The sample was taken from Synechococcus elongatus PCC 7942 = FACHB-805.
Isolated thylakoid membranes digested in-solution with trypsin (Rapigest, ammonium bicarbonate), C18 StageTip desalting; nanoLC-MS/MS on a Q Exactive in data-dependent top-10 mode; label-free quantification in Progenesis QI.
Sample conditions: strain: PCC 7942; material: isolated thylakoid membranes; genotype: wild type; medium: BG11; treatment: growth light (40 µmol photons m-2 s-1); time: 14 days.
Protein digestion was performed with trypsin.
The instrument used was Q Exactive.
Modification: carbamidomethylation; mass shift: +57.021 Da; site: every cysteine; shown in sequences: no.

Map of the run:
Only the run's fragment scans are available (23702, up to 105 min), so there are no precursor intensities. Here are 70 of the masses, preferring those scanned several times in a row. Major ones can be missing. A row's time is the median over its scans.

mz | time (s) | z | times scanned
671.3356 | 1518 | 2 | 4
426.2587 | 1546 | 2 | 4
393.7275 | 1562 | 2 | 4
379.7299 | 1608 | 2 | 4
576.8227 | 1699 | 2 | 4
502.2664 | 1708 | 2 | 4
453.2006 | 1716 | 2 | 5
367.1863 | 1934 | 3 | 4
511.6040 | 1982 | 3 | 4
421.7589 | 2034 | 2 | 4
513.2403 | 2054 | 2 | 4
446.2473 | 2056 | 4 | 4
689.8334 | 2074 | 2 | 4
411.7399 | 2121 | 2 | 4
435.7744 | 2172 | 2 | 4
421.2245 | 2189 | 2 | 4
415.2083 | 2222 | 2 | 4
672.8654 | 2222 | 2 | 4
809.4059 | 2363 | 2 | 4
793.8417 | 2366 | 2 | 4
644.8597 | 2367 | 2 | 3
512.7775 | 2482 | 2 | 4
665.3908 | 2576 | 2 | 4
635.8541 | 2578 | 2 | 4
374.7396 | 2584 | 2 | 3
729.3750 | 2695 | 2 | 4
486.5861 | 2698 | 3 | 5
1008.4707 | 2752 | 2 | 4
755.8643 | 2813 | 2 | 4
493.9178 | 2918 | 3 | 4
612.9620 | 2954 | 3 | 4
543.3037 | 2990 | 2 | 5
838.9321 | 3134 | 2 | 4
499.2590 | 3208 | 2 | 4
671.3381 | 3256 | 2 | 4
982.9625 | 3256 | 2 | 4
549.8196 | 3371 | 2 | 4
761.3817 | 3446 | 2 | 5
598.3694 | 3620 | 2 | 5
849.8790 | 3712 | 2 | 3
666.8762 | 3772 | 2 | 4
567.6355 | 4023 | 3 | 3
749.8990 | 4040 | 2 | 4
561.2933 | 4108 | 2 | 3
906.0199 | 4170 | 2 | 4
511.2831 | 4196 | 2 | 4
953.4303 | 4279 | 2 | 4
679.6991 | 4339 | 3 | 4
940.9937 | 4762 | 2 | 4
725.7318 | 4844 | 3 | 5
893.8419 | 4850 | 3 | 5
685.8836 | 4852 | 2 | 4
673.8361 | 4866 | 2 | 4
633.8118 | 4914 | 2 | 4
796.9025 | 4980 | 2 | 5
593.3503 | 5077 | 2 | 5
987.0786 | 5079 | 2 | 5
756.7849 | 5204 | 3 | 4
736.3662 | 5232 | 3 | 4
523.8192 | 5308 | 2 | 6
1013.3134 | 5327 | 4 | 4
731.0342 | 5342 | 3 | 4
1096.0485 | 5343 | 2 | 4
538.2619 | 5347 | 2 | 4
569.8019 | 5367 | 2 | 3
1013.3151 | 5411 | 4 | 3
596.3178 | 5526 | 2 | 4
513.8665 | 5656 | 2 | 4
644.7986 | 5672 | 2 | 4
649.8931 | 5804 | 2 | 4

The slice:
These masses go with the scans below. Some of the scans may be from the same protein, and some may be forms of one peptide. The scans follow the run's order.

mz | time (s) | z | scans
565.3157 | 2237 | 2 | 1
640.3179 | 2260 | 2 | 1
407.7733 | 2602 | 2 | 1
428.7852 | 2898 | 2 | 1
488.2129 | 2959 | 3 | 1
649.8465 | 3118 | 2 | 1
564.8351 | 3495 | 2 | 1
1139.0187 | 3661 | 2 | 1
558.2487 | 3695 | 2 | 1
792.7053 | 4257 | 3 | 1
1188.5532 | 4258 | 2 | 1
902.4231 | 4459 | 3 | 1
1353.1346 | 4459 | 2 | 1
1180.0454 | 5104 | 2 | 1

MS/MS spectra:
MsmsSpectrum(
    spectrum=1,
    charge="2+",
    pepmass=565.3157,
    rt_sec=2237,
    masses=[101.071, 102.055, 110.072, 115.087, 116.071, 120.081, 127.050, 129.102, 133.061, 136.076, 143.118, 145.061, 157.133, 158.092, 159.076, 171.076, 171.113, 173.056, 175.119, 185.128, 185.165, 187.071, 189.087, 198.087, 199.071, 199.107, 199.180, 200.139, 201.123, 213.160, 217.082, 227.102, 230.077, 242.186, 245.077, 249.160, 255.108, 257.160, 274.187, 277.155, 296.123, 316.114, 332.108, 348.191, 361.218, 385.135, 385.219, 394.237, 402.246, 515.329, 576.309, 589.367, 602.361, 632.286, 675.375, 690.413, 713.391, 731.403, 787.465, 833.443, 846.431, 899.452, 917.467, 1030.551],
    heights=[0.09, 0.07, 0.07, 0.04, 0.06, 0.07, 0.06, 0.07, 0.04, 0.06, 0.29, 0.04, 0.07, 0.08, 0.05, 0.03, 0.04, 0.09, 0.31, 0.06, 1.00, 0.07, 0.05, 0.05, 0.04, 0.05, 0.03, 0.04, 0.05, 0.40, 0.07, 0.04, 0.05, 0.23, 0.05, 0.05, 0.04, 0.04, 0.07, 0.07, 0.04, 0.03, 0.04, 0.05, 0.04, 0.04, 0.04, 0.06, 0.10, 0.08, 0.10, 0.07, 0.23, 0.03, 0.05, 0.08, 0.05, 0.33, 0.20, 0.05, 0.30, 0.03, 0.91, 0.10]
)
Interpreted peaks: 101.071 imm. Q, 102.055 imm. E, 157.133 internal LA-CO, 158.092 y(1)-NH3+, 159.076 internal AD-CO, 175.119 y(1)+, 185.128 internal LA, 185.165 a(2)+, 187.071 internal AD, 189.087 internal ES-CO, 199.071 internal ES-H2O, 201.123 internal SI, 213.160 b(2)+, 217.082 internal ES, 245.077 internal DE, 257.160 y(2)-NH3+, 274.187 y(2)+, 316.114 internal ADE, 332.108 internal DES, 385.219 y(3)-NH3+, 402.246 y(3)+, 515.329 y(4)+, 602.361 y(5)+, 713.391 y(6)-H2O+, 731.403 y(6)+, 846.431 y(7)+, 899.452 y(8)-H2O+, 917.467 y(8)+, 1030.551 y(9)+
Call: VLADESIQVR (99%)
From: PBS lyase HEAT-like repeat (Synpcc7942_1721, Q31MG8)

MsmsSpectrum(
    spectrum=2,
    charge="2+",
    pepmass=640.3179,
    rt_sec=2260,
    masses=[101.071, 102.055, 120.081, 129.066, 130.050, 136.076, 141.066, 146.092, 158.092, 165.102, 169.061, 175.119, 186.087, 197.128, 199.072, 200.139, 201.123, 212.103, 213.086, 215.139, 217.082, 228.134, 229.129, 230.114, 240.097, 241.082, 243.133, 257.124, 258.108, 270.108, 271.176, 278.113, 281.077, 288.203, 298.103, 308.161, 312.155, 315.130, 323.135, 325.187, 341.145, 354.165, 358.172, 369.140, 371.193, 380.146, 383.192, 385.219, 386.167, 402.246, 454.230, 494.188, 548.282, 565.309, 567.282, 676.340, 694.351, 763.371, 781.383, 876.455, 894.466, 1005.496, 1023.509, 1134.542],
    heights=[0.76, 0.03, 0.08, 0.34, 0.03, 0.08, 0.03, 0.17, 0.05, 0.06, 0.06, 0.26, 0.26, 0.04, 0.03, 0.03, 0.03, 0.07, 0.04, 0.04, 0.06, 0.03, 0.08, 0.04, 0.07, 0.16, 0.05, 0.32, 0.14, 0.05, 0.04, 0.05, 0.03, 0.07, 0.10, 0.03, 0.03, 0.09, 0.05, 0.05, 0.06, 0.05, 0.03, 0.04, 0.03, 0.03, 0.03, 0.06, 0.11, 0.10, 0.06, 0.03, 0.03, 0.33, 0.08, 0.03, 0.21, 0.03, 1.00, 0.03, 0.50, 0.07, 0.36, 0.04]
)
Interpreted peaks: 101.071 a(2)+, 102.055 imm. E, 129.066 b(2)+, 136.076 imm. Y, 158.092 y(1)-NH3+, 175.119 y(1)+, 186.087 internal GQ, 199.072 internal SE-H2O, 200.139 internal NL-CO, 201.123 internal LS, 215.139 internal EL-CO, 217.082 internal SE, 228.134 internal NL, 229.129 a(3)+, 230.114 internal QE-CO, 240.097 b(3)-NH3+, 243.133 internal EL, 257.124 b(3)+, 258.108 internal QE, 271.176 y(2)-NH3+, 278.113 internal YN, 288.203 y(2)+, 315.130 internal GQE, 358.172 a(4)+, 369.140 b(4)-NH3+, 371.193 internal QEL, 380.146 internal SEY, 385.219 y(3)-NH3+, 386.167 b(4)+, 402.246 y(3)+, 494.188 internal SEYN, 548.282 y(4)-NH3+, 565.309 y(4)+, 567.282 y(9)-H2O++, 676.340 y(5)-H2O+, 694.351 y(5)+, 763.371 y(6)-H2O+, 781.383 y(6)+, 876.455 y(7)-H2O+, 894.466 y(7)+, 1005.496 y(8)-H2O+, 1023.509 y(8)+, 1134.542 y(9)-NH3+
Call: AGQELSEYNLR (99%)
From: NAD(P)H-quinone oxidoreductase subunit M (ndhM, Q31LQ7)

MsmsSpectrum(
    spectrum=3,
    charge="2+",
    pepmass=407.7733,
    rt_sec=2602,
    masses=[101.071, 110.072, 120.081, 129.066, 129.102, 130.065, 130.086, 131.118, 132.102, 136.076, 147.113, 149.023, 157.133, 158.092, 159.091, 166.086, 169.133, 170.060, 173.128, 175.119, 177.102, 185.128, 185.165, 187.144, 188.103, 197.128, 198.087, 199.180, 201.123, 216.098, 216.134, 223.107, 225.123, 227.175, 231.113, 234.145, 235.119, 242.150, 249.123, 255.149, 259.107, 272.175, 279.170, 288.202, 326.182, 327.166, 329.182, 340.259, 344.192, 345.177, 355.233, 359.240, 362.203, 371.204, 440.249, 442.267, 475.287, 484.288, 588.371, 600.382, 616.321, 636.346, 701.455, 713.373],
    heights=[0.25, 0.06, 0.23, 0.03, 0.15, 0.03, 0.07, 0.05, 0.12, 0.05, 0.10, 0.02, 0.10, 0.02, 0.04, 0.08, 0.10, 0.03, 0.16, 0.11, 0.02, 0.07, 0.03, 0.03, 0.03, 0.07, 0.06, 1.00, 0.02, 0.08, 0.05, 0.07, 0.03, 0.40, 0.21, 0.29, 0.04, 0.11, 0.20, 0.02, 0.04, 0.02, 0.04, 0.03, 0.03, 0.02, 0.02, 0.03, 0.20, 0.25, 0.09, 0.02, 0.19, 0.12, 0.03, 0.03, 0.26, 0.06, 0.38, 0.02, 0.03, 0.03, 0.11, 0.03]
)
Interpreted peaks: 101.071 imm. Q, 129.102 y(1)-H2O+, 130.086 y(1)-NH3+, 147.113 y(1)+, 188.103 internal QS-CO, 198.087 internal QS-H2O, 199.180 a(2)+, 216.098 internal QS, 216.134 y(2)-H2O+, 227.175 b(2)+, 234.145 y(2)+, 242.150 internal LQ, 329.182 internal LQS, 340.259 b(3)+, 344.192 y(3)-H2O+, 345.177 y(3)-NH3+, 355.233 internal LLQ, 362.203 y(3)+, 442.267 internal LLQS, 475.287 y(4)+, 588.371 y(5)+, 701.455 y(6)+
Call: LLLLQSK (99%)
From: Cyclic nucleotide-binding domain (cNMP-BD) protein (Synpcc7942_0131, Q31S06)

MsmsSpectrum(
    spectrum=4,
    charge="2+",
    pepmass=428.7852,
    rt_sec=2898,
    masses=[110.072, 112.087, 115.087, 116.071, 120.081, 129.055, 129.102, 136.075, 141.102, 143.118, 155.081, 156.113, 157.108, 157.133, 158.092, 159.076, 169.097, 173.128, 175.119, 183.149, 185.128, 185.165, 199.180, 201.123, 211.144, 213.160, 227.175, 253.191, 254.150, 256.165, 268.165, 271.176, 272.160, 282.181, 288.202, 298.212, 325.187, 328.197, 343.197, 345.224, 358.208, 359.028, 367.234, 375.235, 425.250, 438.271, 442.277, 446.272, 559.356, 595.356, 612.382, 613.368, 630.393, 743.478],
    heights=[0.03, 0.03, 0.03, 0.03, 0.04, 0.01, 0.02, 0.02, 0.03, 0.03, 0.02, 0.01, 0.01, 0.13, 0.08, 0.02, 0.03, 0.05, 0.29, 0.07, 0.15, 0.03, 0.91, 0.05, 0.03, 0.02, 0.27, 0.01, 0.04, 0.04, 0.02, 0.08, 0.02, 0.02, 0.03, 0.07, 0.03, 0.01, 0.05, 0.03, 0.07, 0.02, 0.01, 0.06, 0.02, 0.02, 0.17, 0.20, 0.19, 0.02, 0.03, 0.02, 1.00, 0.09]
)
Interpreted peaks: 112.087 imm. R-NH3, 157.108 y(1)-H2O+, 157.133 internal IA-CO, 158.092 y(1)-NH3+, 159.076 internal AS, 173.128 internal SL-CO, 175.119 y(1)+, 185.128 internal IA, 199.180 a(2)+, 201.123 internal SL, 227.175 b(2)+, 254.150 internal LAS-H2O, 256.165 internal ALA, 271.176 y(2)-NH3+, 272.160 internal LAS, 288.202 y(2)+, 298.212 b(3)+, 343.197 internal ALAS, 358.208 y(3)-NH3+, 375.235 y(3)+, 446.272 y(4)+, 559.356 y(5)+, 612.382 y(6)-H2O+, 613.368 y(6)-NH3+, 630.393 y(6)+, 743.478 y(7)+
Call: LIALASLR (99%)
From: PBS lyase HEAT-like repeat (Synpcc7942_1721, Q31MG8)

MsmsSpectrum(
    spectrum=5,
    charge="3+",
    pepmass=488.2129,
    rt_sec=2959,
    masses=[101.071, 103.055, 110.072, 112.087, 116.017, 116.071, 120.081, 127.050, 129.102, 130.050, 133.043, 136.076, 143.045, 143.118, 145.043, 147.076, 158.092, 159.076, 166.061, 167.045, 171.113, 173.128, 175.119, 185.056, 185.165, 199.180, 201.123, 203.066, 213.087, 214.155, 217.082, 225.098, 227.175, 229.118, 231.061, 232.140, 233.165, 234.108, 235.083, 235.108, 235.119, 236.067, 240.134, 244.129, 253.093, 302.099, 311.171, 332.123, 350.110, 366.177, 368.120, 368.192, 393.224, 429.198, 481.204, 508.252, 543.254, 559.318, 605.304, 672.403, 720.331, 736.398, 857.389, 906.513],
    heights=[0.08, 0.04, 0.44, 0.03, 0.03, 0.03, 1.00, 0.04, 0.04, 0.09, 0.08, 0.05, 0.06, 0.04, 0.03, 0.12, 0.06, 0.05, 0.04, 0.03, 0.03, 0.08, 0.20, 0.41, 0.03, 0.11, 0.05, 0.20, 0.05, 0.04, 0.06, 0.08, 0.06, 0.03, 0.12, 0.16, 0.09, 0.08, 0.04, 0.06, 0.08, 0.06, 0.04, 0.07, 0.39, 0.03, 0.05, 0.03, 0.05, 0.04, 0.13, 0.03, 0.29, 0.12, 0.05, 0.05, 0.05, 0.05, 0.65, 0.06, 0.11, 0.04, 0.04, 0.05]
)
Interpreted peaks: 110.072 imm. H, 112.087 imm. R-NH3, 120.081 imm. F, 158.092 y(1)-NH3+, 175.119 y(1)+, 201.123 internal LD-CO, 203.066 a(2)+, 213.087 internal DP, 225.098 internal DH-CO, 229.118 internal LD, 231.061 b(2)+, 253.093 internal DH, 366.177 internal LDH, 368.120 internal DHD, 393.224 y(3)+, 429.198 y(7)++, 481.204 internal LDHD, 508.252 y(4)+, 543.254 y(9)++, 605.304 y(5)+, 720.331 y(6)+, 857.389 y(7)+
Call: DDFLDHDPDFAR (99%)
From: Cyclic nucleotide-binding domain (cNMP-BD) protein (Synpcc7942_0131, Q31S06)

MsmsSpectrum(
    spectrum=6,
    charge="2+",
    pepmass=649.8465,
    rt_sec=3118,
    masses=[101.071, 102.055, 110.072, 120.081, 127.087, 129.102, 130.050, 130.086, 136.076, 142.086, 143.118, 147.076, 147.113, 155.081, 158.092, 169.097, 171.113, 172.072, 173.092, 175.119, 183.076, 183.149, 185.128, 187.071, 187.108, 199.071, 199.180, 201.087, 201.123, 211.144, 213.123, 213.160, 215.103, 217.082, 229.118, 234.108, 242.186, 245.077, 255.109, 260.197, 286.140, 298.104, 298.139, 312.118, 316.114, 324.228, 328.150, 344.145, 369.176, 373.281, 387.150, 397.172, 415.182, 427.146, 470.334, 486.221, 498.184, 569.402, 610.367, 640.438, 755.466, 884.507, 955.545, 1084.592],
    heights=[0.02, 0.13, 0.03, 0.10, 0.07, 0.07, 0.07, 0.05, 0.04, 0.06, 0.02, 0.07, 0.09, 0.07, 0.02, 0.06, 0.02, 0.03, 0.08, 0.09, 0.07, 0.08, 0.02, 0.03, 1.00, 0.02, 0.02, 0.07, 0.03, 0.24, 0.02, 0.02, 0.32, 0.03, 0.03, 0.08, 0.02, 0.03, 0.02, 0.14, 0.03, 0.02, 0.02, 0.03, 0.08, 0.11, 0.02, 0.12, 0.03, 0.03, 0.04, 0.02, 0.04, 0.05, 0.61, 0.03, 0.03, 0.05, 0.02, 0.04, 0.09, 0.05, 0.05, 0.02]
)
Interpreted peaks: 102.055 imm. E, 129.102 y(1)-H2O+, 130.086 y(1)-NH3+, 143.118 internal AV-CO, 147.113 y(1)+, 171.113 internal AV, 173.092 internal EA-CO, 183.076 internal EA-H2O, 183.149 internal PL-CO, 187.071 internal DA, 187.108 a(2)+, 201.087 internal EA, 201.123 internal VE-CO, 211.144 internal PL, 215.103 b(2)+, 217.082 internal ED-CO, 229.118 internal VE, 242.186 y(2)-H2O+, 245.077 internal ED, 260.197 y(2)+, 286.140 internal DAV, 298.104 internal AED-H2O, 316.114 internal AED, 324.228 internal PLI, 344.145 b(3)+, 373.281 y(3)+, 387.150 internal AEDA, 397.172 b(4)-H2O+, 415.182 b(4)+, 470.334 y(4)+, 569.402 y(5)+, 640.438 y(6)+, 755.466 y(7)+, 884.507 y(8)+, 955.545 y(9)+, 1084.592 y(10)+
Call: DVEAEDAVPLIK (99%)
From: PBS lyase HEAT-like repeat (Synpcc7942_1721, Q31MG8)

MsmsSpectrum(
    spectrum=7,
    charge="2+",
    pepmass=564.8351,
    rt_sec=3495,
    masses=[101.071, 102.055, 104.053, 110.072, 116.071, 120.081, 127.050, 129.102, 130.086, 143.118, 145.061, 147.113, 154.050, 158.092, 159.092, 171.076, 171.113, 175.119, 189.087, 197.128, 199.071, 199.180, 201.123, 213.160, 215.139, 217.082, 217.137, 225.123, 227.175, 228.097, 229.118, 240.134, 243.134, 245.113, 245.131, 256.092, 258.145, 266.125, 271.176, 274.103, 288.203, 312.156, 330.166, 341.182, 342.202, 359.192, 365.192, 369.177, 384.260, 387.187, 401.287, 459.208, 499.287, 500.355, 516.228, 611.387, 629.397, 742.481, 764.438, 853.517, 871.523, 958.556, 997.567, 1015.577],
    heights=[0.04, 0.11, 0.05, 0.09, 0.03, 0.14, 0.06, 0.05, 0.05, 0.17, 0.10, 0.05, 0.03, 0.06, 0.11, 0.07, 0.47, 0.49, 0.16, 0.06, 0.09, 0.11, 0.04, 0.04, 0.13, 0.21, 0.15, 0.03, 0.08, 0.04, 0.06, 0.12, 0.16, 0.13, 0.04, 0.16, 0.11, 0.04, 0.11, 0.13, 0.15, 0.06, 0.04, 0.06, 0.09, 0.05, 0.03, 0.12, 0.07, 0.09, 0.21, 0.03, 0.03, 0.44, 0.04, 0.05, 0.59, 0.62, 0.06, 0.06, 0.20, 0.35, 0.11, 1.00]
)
Interpreted peaks: 102.055 imm. E, 127.050 internal GS-H2O, 143.118 a(2)+, 145.061 internal GS, 158.092 y(1)-NH3+, 171.113 b(2)+, 175.119 y(1)+, 189.087 internal SE-CO, 199.071 internal SE-H2O, 199.180 internal LL-CO, 201.123 internal EV-CO, 213.160 internal VL, 215.139 internal EL-CO, 217.082 internal SE, 225.123 internal EL-H2O, 227.175 internal LL, 229.118 internal EV, 240.134 b(3)-H2O+, 243.134 internal EL, 256.092 internal GSE-H2O, 258.145 b(3)+, 271.176 y(2)-NH3+, 274.103 internal GSE, 288.203 y(2)+, 312.156 internal SEL-H2O, 330.166 internal SEL, 342.202 internal LEV, 359.192 a(4)+, 369.177 b(4)-H2O+, 384.260 y(3)-NH3+, 387.187 b(4)+, 401.287 y(3)+, 459.208 internal SELE, 499.287 y(9)-H2O++, 500.355 y(4)+, 611.387 y(5)-H2O+, 629.397 y(5)+, 742.481 y(6)+, 853.517 y(7)-H2O+, 871.523 y(7)+, 958.556 y(8)+, 997.567 y(9)-H2O+, 1015.577 y(9)+
Call: IGSELEVLLR (99%)
From: NAD(P)H-quinone oxidoreductase subunit M (ndhM, Q31LQ7)

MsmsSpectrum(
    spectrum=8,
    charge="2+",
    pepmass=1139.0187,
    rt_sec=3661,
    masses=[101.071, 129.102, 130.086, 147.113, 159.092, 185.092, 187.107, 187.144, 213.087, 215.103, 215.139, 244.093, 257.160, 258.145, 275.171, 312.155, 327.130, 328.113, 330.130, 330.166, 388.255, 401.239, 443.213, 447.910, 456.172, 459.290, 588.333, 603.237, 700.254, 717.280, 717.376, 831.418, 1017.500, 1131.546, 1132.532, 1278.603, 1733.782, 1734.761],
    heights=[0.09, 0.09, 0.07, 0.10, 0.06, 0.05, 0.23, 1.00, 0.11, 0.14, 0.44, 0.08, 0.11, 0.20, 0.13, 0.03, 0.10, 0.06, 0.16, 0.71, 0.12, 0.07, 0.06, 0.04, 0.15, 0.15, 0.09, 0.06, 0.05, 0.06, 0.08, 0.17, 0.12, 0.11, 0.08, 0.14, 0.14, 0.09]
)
Interpreted peaks: 101.071 imm. Q, 129.102 y(1)-H2O+, 130.086 y(1)-NH3+, 147.113 y(1)+, 159.092 imm. W, 185.092 internal DP-CO, 187.107 internal DV-CO, 187.144 a(2)+, 213.087 internal DP, 215.103 internal DV, 215.139 b(2)+, 244.093 internal NE, 257.160 y(2)-H2O+, 258.145 y(2)-NH3+, 275.171 y(2)+, 312.155 b(3)-H2O+, 327.130 internal PDN, 328.113 internal DPD, 330.130 internal DVD, 330.166 b(3)+, 388.255 y(3)+, 443.213 internal LDVD, 456.172 internal PDNE, 459.290 y(4)+, 588.333 y(5)+, 603.237 internal PDNEF, 717.280 internal PDNEFN, 717.376 y(6)+, 831.418 y(7)+, 1017.500 y(8)+, 1131.546 y(9)+, 1278.603 y(10)+, 1733.782 y(14)+
Call: TLDVDPDNEFNWNEEALQK (99%)
From: NAD(P)H-quinone oxidoreductase subunit M (ndhM, Q31LQ7)

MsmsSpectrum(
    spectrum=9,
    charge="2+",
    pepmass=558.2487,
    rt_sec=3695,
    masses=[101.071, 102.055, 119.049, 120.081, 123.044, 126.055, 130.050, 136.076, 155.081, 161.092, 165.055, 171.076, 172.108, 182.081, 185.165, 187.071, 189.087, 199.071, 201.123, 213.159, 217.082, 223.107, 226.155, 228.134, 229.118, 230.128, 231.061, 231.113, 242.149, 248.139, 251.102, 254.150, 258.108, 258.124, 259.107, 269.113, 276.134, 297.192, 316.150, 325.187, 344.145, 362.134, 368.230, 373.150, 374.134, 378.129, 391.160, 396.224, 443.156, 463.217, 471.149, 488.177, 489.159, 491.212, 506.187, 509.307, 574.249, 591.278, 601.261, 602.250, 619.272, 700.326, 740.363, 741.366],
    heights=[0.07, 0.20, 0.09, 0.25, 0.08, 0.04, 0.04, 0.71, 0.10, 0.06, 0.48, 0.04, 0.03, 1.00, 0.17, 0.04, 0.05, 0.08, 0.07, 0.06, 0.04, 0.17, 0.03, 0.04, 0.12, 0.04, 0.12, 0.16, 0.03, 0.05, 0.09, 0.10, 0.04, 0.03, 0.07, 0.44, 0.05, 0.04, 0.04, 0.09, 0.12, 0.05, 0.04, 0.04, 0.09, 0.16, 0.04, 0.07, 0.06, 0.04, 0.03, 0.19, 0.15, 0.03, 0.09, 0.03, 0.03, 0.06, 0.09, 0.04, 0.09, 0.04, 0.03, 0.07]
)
Interpreted peaks: 101.071 a(1)+, 102.055 imm. E, 120.081 imm. F, 136.076 imm. Y, 182.081 y(1)+, 185.165 internal LV-CO, 189.087 internal ES-CO, 199.071 internal ES-H2O, 201.123 internal DL-CO, 213.159 internal LV, 217.082 internal ES, 229.118 internal DL, 231.061 internal DD, 248.139 a(2)+, 251.102 y(2)-H2O+, 258.124 b(2)-H2O+, 259.107 b(2)-NH3+, 269.113 y(2)+, 276.134 b(2)+, 316.150 internal VES, 344.145 internal DDL, 373.150 b(3)-H2O+, 374.134 b(3)-NH3+, 378.129 internal FDD, 391.160 b(3)+, 488.177 b(4)-H2O+, 489.159 b(4)-NH3+, 491.212 internal FDDL, 506.187 b(4)+, 591.278 a(5)+, 601.261 b(5)-H2O+, 602.250 b(5)-NH3+, 619.272 b(5)+, 700.326 b(6)-H2O+
Call: QFDDLVESY (99%)
From: NAD(P)H-quinone oxidoreductase subunit M (ndhM, Q31LQ7)

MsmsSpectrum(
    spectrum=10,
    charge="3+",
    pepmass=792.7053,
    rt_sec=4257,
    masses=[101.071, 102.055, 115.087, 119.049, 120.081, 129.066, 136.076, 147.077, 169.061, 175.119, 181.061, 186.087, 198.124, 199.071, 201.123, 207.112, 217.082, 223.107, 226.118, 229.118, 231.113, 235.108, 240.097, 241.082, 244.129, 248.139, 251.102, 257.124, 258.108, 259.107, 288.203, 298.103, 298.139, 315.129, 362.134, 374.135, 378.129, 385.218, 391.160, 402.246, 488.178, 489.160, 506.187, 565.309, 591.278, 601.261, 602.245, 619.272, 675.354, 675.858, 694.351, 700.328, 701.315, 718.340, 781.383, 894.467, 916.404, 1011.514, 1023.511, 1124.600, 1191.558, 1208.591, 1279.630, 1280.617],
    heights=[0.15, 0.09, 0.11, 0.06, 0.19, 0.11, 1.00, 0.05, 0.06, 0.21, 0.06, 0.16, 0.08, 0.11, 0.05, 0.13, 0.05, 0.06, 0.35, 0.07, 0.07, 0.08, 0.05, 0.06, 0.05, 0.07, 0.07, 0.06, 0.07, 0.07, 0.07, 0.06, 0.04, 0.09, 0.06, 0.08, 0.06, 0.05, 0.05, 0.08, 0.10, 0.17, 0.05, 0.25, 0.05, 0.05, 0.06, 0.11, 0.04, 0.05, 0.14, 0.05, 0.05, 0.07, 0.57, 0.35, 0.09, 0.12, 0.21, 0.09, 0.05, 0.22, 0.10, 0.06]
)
Against scan 2, the neutral mass is about 1096.47 Da heavier. The peaks in common include that scan's y(1)+, y(2)+, y(3)+, y(4)+, y(5)+, y(6)+, y(7)+ and y(8)+.
Interpreted peaks: 101.071 a(1)+, 102.055 imm. E, 120.081 imm. F, 129.066 internal AG, 136.076 imm. Y, 175.119 y(1)+, 186.087 internal GQ, 199.071 internal ES-H2O, 201.123 internal LS, 207.112 internal YA-CO, 217.082 internal ES, 223.107 internal SY-CO, 229.118 internal DL, 235.108 internal YA, 240.097 internal QE-H2O, 248.139 a(2)+, 251.102 internal SY, 257.124 internal AGQ, 258.108 internal QE, 259.107 b(2)-NH3+, 288.203 y(2)+, 315.129 internal GQE, 374.135 b(3)-NH3+, 378.129 internal FDD, 385.218 y(3)-NH3+, 391.160 b(3)+, 402.246 y(3)+, 488.178 b(4)-H2O+, 489.160 b(4)-NH3+, 506.187 b(4)+, 565.309 y(4)+, 591.278 a(5)+, 601.261 b(5)-H2O+, 602.245 b(5)-NH3+, 619.272 b(5)+, 694.351 y(5)+, 700.328 b(6)-H2O+, 701.315 b(6)-NH3+, 718.340 b(6)+, 781.383 y(6)+, 894.467 y(7)+, 916.404 b(8)-H2O+, 1023.511 y(8)+, 1191.558 y(10)-NH3+, 1208.591 y(10)+, 1279.630 y(11)+
Call: QFDDLVESYAGQELSEYNLR (99%)
From: NAD(P)H-quinone oxidoreductase subunit M (ndhM, Q31LQ7)

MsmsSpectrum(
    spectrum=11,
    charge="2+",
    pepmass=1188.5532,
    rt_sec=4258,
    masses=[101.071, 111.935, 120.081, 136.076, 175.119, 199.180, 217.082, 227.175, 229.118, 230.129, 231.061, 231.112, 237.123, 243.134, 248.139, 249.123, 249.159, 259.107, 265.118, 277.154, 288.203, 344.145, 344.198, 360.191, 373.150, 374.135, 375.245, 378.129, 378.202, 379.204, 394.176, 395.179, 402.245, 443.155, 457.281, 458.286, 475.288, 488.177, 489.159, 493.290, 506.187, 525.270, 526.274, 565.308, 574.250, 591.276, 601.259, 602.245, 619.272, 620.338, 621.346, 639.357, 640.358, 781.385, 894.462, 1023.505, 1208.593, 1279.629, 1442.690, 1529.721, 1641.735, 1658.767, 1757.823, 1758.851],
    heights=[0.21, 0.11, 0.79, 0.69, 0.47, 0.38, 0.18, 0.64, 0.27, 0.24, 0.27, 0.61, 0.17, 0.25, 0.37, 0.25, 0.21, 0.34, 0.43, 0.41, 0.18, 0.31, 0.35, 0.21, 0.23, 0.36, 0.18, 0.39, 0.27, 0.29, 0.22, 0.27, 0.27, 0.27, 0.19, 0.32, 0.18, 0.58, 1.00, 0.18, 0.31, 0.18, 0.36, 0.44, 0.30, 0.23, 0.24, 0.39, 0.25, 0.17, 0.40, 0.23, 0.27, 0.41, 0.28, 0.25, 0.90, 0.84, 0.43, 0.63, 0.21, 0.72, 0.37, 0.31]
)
The same neutral mass as scan 10, at another charge and at about the same time. Shared peaks include scan 10's y(2)+, y(3)+, y(4)+, y(6)+, y(7)+, y(8)+, y(10)+ and y(11)+.
Interpreted peaks: 101.071 a(1)+, 120.081 imm. F, 136.076 imm. Y, 175.119 y(1)+, 217.082 internal ES, 229.118 internal DL, 231.061 internal DD, 243.134 internal EL, 248.139 a(2)+, 259.107 b(2)-NH3+, 288.203 y(2)+, 344.145 internal DDL, 373.150 b(3)-H2O+, 374.135 b(3)-NH3+, 378.129 internal FDD, 402.245 y(3)+, 488.177 b(4)-H2O+, 489.159 b(4)-NH3+, 506.187 b(4)+, 565.308 y(4)+, 591.276 a(5)+, 601.259 b(5)-H2O+, 602.245 b(5)-NH3+, 619.272 b(5)+, 781.385 y(6)+, 894.462 y(7)+, 1023.505 y(8)+, 1208.593 y(10)+, 1279.629 y(11)+, 1442.690 y(12)+, 1529.721 y(13)+, 1641.735 y(14)-NH3+, 1658.767 y(14)+, 1757.823 y(15)+
Call: QFDDLVESYAGQELSEYNLR (99%)
From: NAD(P)H-quinone oxidoreductase subunit M (ndhM, Q31LQ7)

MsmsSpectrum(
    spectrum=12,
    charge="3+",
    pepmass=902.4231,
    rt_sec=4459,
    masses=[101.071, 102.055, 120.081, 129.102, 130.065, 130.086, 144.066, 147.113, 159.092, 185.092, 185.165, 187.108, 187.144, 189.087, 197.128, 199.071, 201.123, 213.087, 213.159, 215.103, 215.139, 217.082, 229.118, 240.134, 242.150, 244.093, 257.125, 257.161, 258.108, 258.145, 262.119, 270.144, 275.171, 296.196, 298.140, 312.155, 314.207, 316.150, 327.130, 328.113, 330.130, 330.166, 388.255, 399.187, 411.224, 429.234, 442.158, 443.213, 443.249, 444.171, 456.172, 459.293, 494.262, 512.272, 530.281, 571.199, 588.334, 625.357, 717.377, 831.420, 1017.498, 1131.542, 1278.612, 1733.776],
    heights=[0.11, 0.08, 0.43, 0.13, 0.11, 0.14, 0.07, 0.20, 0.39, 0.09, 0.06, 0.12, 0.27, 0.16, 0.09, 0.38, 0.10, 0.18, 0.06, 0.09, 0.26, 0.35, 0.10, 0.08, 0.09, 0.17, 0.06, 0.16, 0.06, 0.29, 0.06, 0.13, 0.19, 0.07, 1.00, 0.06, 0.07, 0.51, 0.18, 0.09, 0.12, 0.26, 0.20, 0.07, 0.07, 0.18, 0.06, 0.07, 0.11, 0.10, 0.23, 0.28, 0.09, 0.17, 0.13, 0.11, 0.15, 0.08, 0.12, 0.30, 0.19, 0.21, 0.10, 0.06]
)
Against scan 8, this peptide measures about 428.22 Da heavier. Shared peaks include that scan's y(4)+, y(5)+, y(6)+, y(7)+, y(8)+, y(9)+, y(10)+ and y(14)+.
Interpreted peaks: 101.071 imm. Q, 102.055 imm. E, 120.081 imm. F, 129.102 y(1)-H2O+, 130.086 y(1)-NH3+, 147.113 y(1)+, 159.092 imm. W, 185.092 internal DP-CO, 185.165 internal VL-CO, 187.108 internal DV-CO, 187.144 internal LT-CO, 189.087 a(2)+, 197.128 internal LT-H2O, 199.071 b(2)-H2O+, 201.123 internal TV, 213.087 internal DP, 213.159 internal VL, 215.103 internal DV, 215.139 internal LT, 217.082 b(2)+, 229.118 internal LD, 242.150 internal LQ, 244.093 internal NE, 257.161 y(2)-H2O+, 258.145 y(2)-NH3+, 262.119 internal FN, 275.171 y(2)+, 296.196 internal TVL-H2O, 298.140 b(3)-H2O+, 312.155 internal VDP, 314.207 internal TVL, 316.150 b(3)+, 327.130 internal PDN, 328.113 internal DPD, 330.130 internal DVD, 330.166 internal TLD, 388.255 y(3)+, 411.224 b(4)-H2O+, 429.234 b(4)+, 442.158 internal DPDN, 443.213 internal LDVD, 443.249 internal LTLD, 444.171 internal NEEA, 456.172 internal PDNE, 459.293 y(4)+, 512.272 b(5)-H2O+, 530.281 b(5)+, 588.334 y(5)+, 625.357 b(6)-H2O+, 717.377 y(6)+, 831.420 y(7)+, 1017.498 y(8)+, 1131.542 y(9)+, 1278.612 y(10)+, 1733.776 y(14)+
Call: DTVLTLDVDPDNEFNWNEEALQK (99%)
From: NAD(P)H-quinone oxidoreductase subunit M (ndhM, Q31LQ7)

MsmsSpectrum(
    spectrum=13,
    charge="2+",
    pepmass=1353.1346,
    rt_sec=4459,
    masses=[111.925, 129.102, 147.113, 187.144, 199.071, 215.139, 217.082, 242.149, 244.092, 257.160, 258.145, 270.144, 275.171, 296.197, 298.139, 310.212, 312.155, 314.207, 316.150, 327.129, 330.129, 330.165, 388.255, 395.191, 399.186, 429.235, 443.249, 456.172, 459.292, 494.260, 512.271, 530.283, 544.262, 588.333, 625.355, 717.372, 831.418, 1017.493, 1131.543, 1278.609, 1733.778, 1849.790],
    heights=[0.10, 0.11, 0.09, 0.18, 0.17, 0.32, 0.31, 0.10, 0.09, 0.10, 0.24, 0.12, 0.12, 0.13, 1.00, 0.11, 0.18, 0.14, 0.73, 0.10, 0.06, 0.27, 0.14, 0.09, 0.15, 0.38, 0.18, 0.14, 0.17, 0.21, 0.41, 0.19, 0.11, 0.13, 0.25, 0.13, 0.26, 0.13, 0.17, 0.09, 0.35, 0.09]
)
Same neutral mass as scan 12, at another charge and at about the same time. Recurring here: scan 12's y(4)+, y(5)+, y(6)+, y(7)+, y(8)+, y(9)+, y(10)+ and y(14)+.
Interpreted peaks: 129.102 y(1)-H2O+, 147.113 y(1)+, 187.144 internal LT-CO, 199.071 b(2)-H2O+, 215.139 internal LT, 217.082 b(2)+, 242.149 internal LQ, 244.092 internal NE, 257.160 y(2)-H2O+, 258.145 y(2)-NH3+, 275.171 y(2)+, 296.197 internal TVL-H2O, 298.139 b(3)-H2O+, 312.155 internal VDP, 314.207 internal TVL, 316.150 b(3)+, 327.129 internal PDN, 330.129 internal DVD, 330.165 internal TLD, 388.255 y(3)+, 429.235 b(4)+, 443.249 internal LTLD, 456.172 internal PDNE, 459.292 y(4)+, 512.271 b(5)-H2O+, 530.283 b(5)+, 588.333 y(5)+, 625.355 b(6)-H2O+, 717.372 y(6)+, 831.418 y(7)+, 1017.493 y(8)+, 1131.543 y(9)+, 1278.609 y(10)+, 1733.778 y(14)+
Call: DTVLTLDVDPDNEFNWNEEALQK (99%)
From: NAD(P)H-quinone oxidoreductase subunit M (ndhM, Q31LQ7)

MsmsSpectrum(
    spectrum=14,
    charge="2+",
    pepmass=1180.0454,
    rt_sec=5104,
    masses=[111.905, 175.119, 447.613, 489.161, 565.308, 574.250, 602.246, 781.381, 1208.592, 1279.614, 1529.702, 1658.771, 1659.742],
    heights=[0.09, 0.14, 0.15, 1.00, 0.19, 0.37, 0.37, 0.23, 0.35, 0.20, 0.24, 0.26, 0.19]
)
Against scan 11, this peptide measures about 17.02 Da lighter. The peaks in common include scan 11's y(1)+, y(4)+, y(6)+, y(10)+, y(11)+, y(13)+ and y(14)+. Shifted by that mass: scan 11's b(4)+ to 489.161, b(5)+ to 602.246.
Interpreted peaks: 175.119 y(1)+, 489.161 b(4)+, 565.308 y(4)+, 574.250 a(5)+, 602.246 b(5)+, 781.381 y(6)+, 1208.592 y(10)+, 1279.614 y(11)+, 1529.702 y(13)+, 1658.771 y(14)+
Call: [-17.0265]-QFDDLVESYAGQELSEYNLR (90%)
From: NAD(P)H-quinone oxidoreductase subunit M (ndhM, Q31LQ7)

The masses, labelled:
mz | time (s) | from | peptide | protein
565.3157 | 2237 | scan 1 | VLADESIQVR | PBS lyase HEAT-like repeat (Q31MG8)
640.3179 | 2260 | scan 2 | AGQELSEYNLR | ndhM
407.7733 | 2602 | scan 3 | LLLLQSK | Cyclic nucleotide-binding domain (cNMP-BD) protein (Q31S06)
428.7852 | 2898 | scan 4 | LIALASLR | PBS lyase HEAT-like repeat (Q31MG8)
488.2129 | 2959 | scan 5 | DDFLDHDPDFAR | Cyclic nucleotide-binding domain (cNMP-BD) protein (Q31S06)
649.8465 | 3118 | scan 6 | DVEAEDAVPLIK | PBS lyase HEAT-like repeat (Q31MG8)
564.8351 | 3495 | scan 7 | IGSELEVLLR | ndhM
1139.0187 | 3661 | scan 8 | TLDVDPDNEFNWNEEALQK | ndhM
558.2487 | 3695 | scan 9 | QFDDLVESY | ndhM
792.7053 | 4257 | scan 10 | QFDDLVESYAGQELSEYNLR | ndhM
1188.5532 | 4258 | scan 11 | QFDDLVESYAGQELSEYNLR | ndhM
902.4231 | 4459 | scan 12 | DTVLTLDVDPDNEFNWNEEALQK | ndhM
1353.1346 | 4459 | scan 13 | DTVLTLDVDPDNEFNWNEEALQK | ndhM
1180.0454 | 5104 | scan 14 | [-17.0265]-QFDDLVESYAGQELSEYNLR | ndhM

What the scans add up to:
- Scans 1, 4 and 6: 3 peptides of PBS lyase HEAT-like repeat (Synpcc7942_1721, Q31MG8). These scans cover residues 22-41 and 43-52 of its 234 residues.
- Scans 2, 7, 8, 9, 10, 11, 12, 13 and 14: 6 peptides of NAD(P)H-quinone oxidoreductase subunit M (ndhM, Q31LQ7). These scans cover residues 26-48, 52-71 and 73-82 of its 110 residues.
- Scans 3 and 5: 2 peptides of Cyclic nucleotide-binding domain (cNMP-BD) protein (Synpcc7942_0131, Q31S06). These scans cover residues 557-563 and 910-921 of its 941 residues.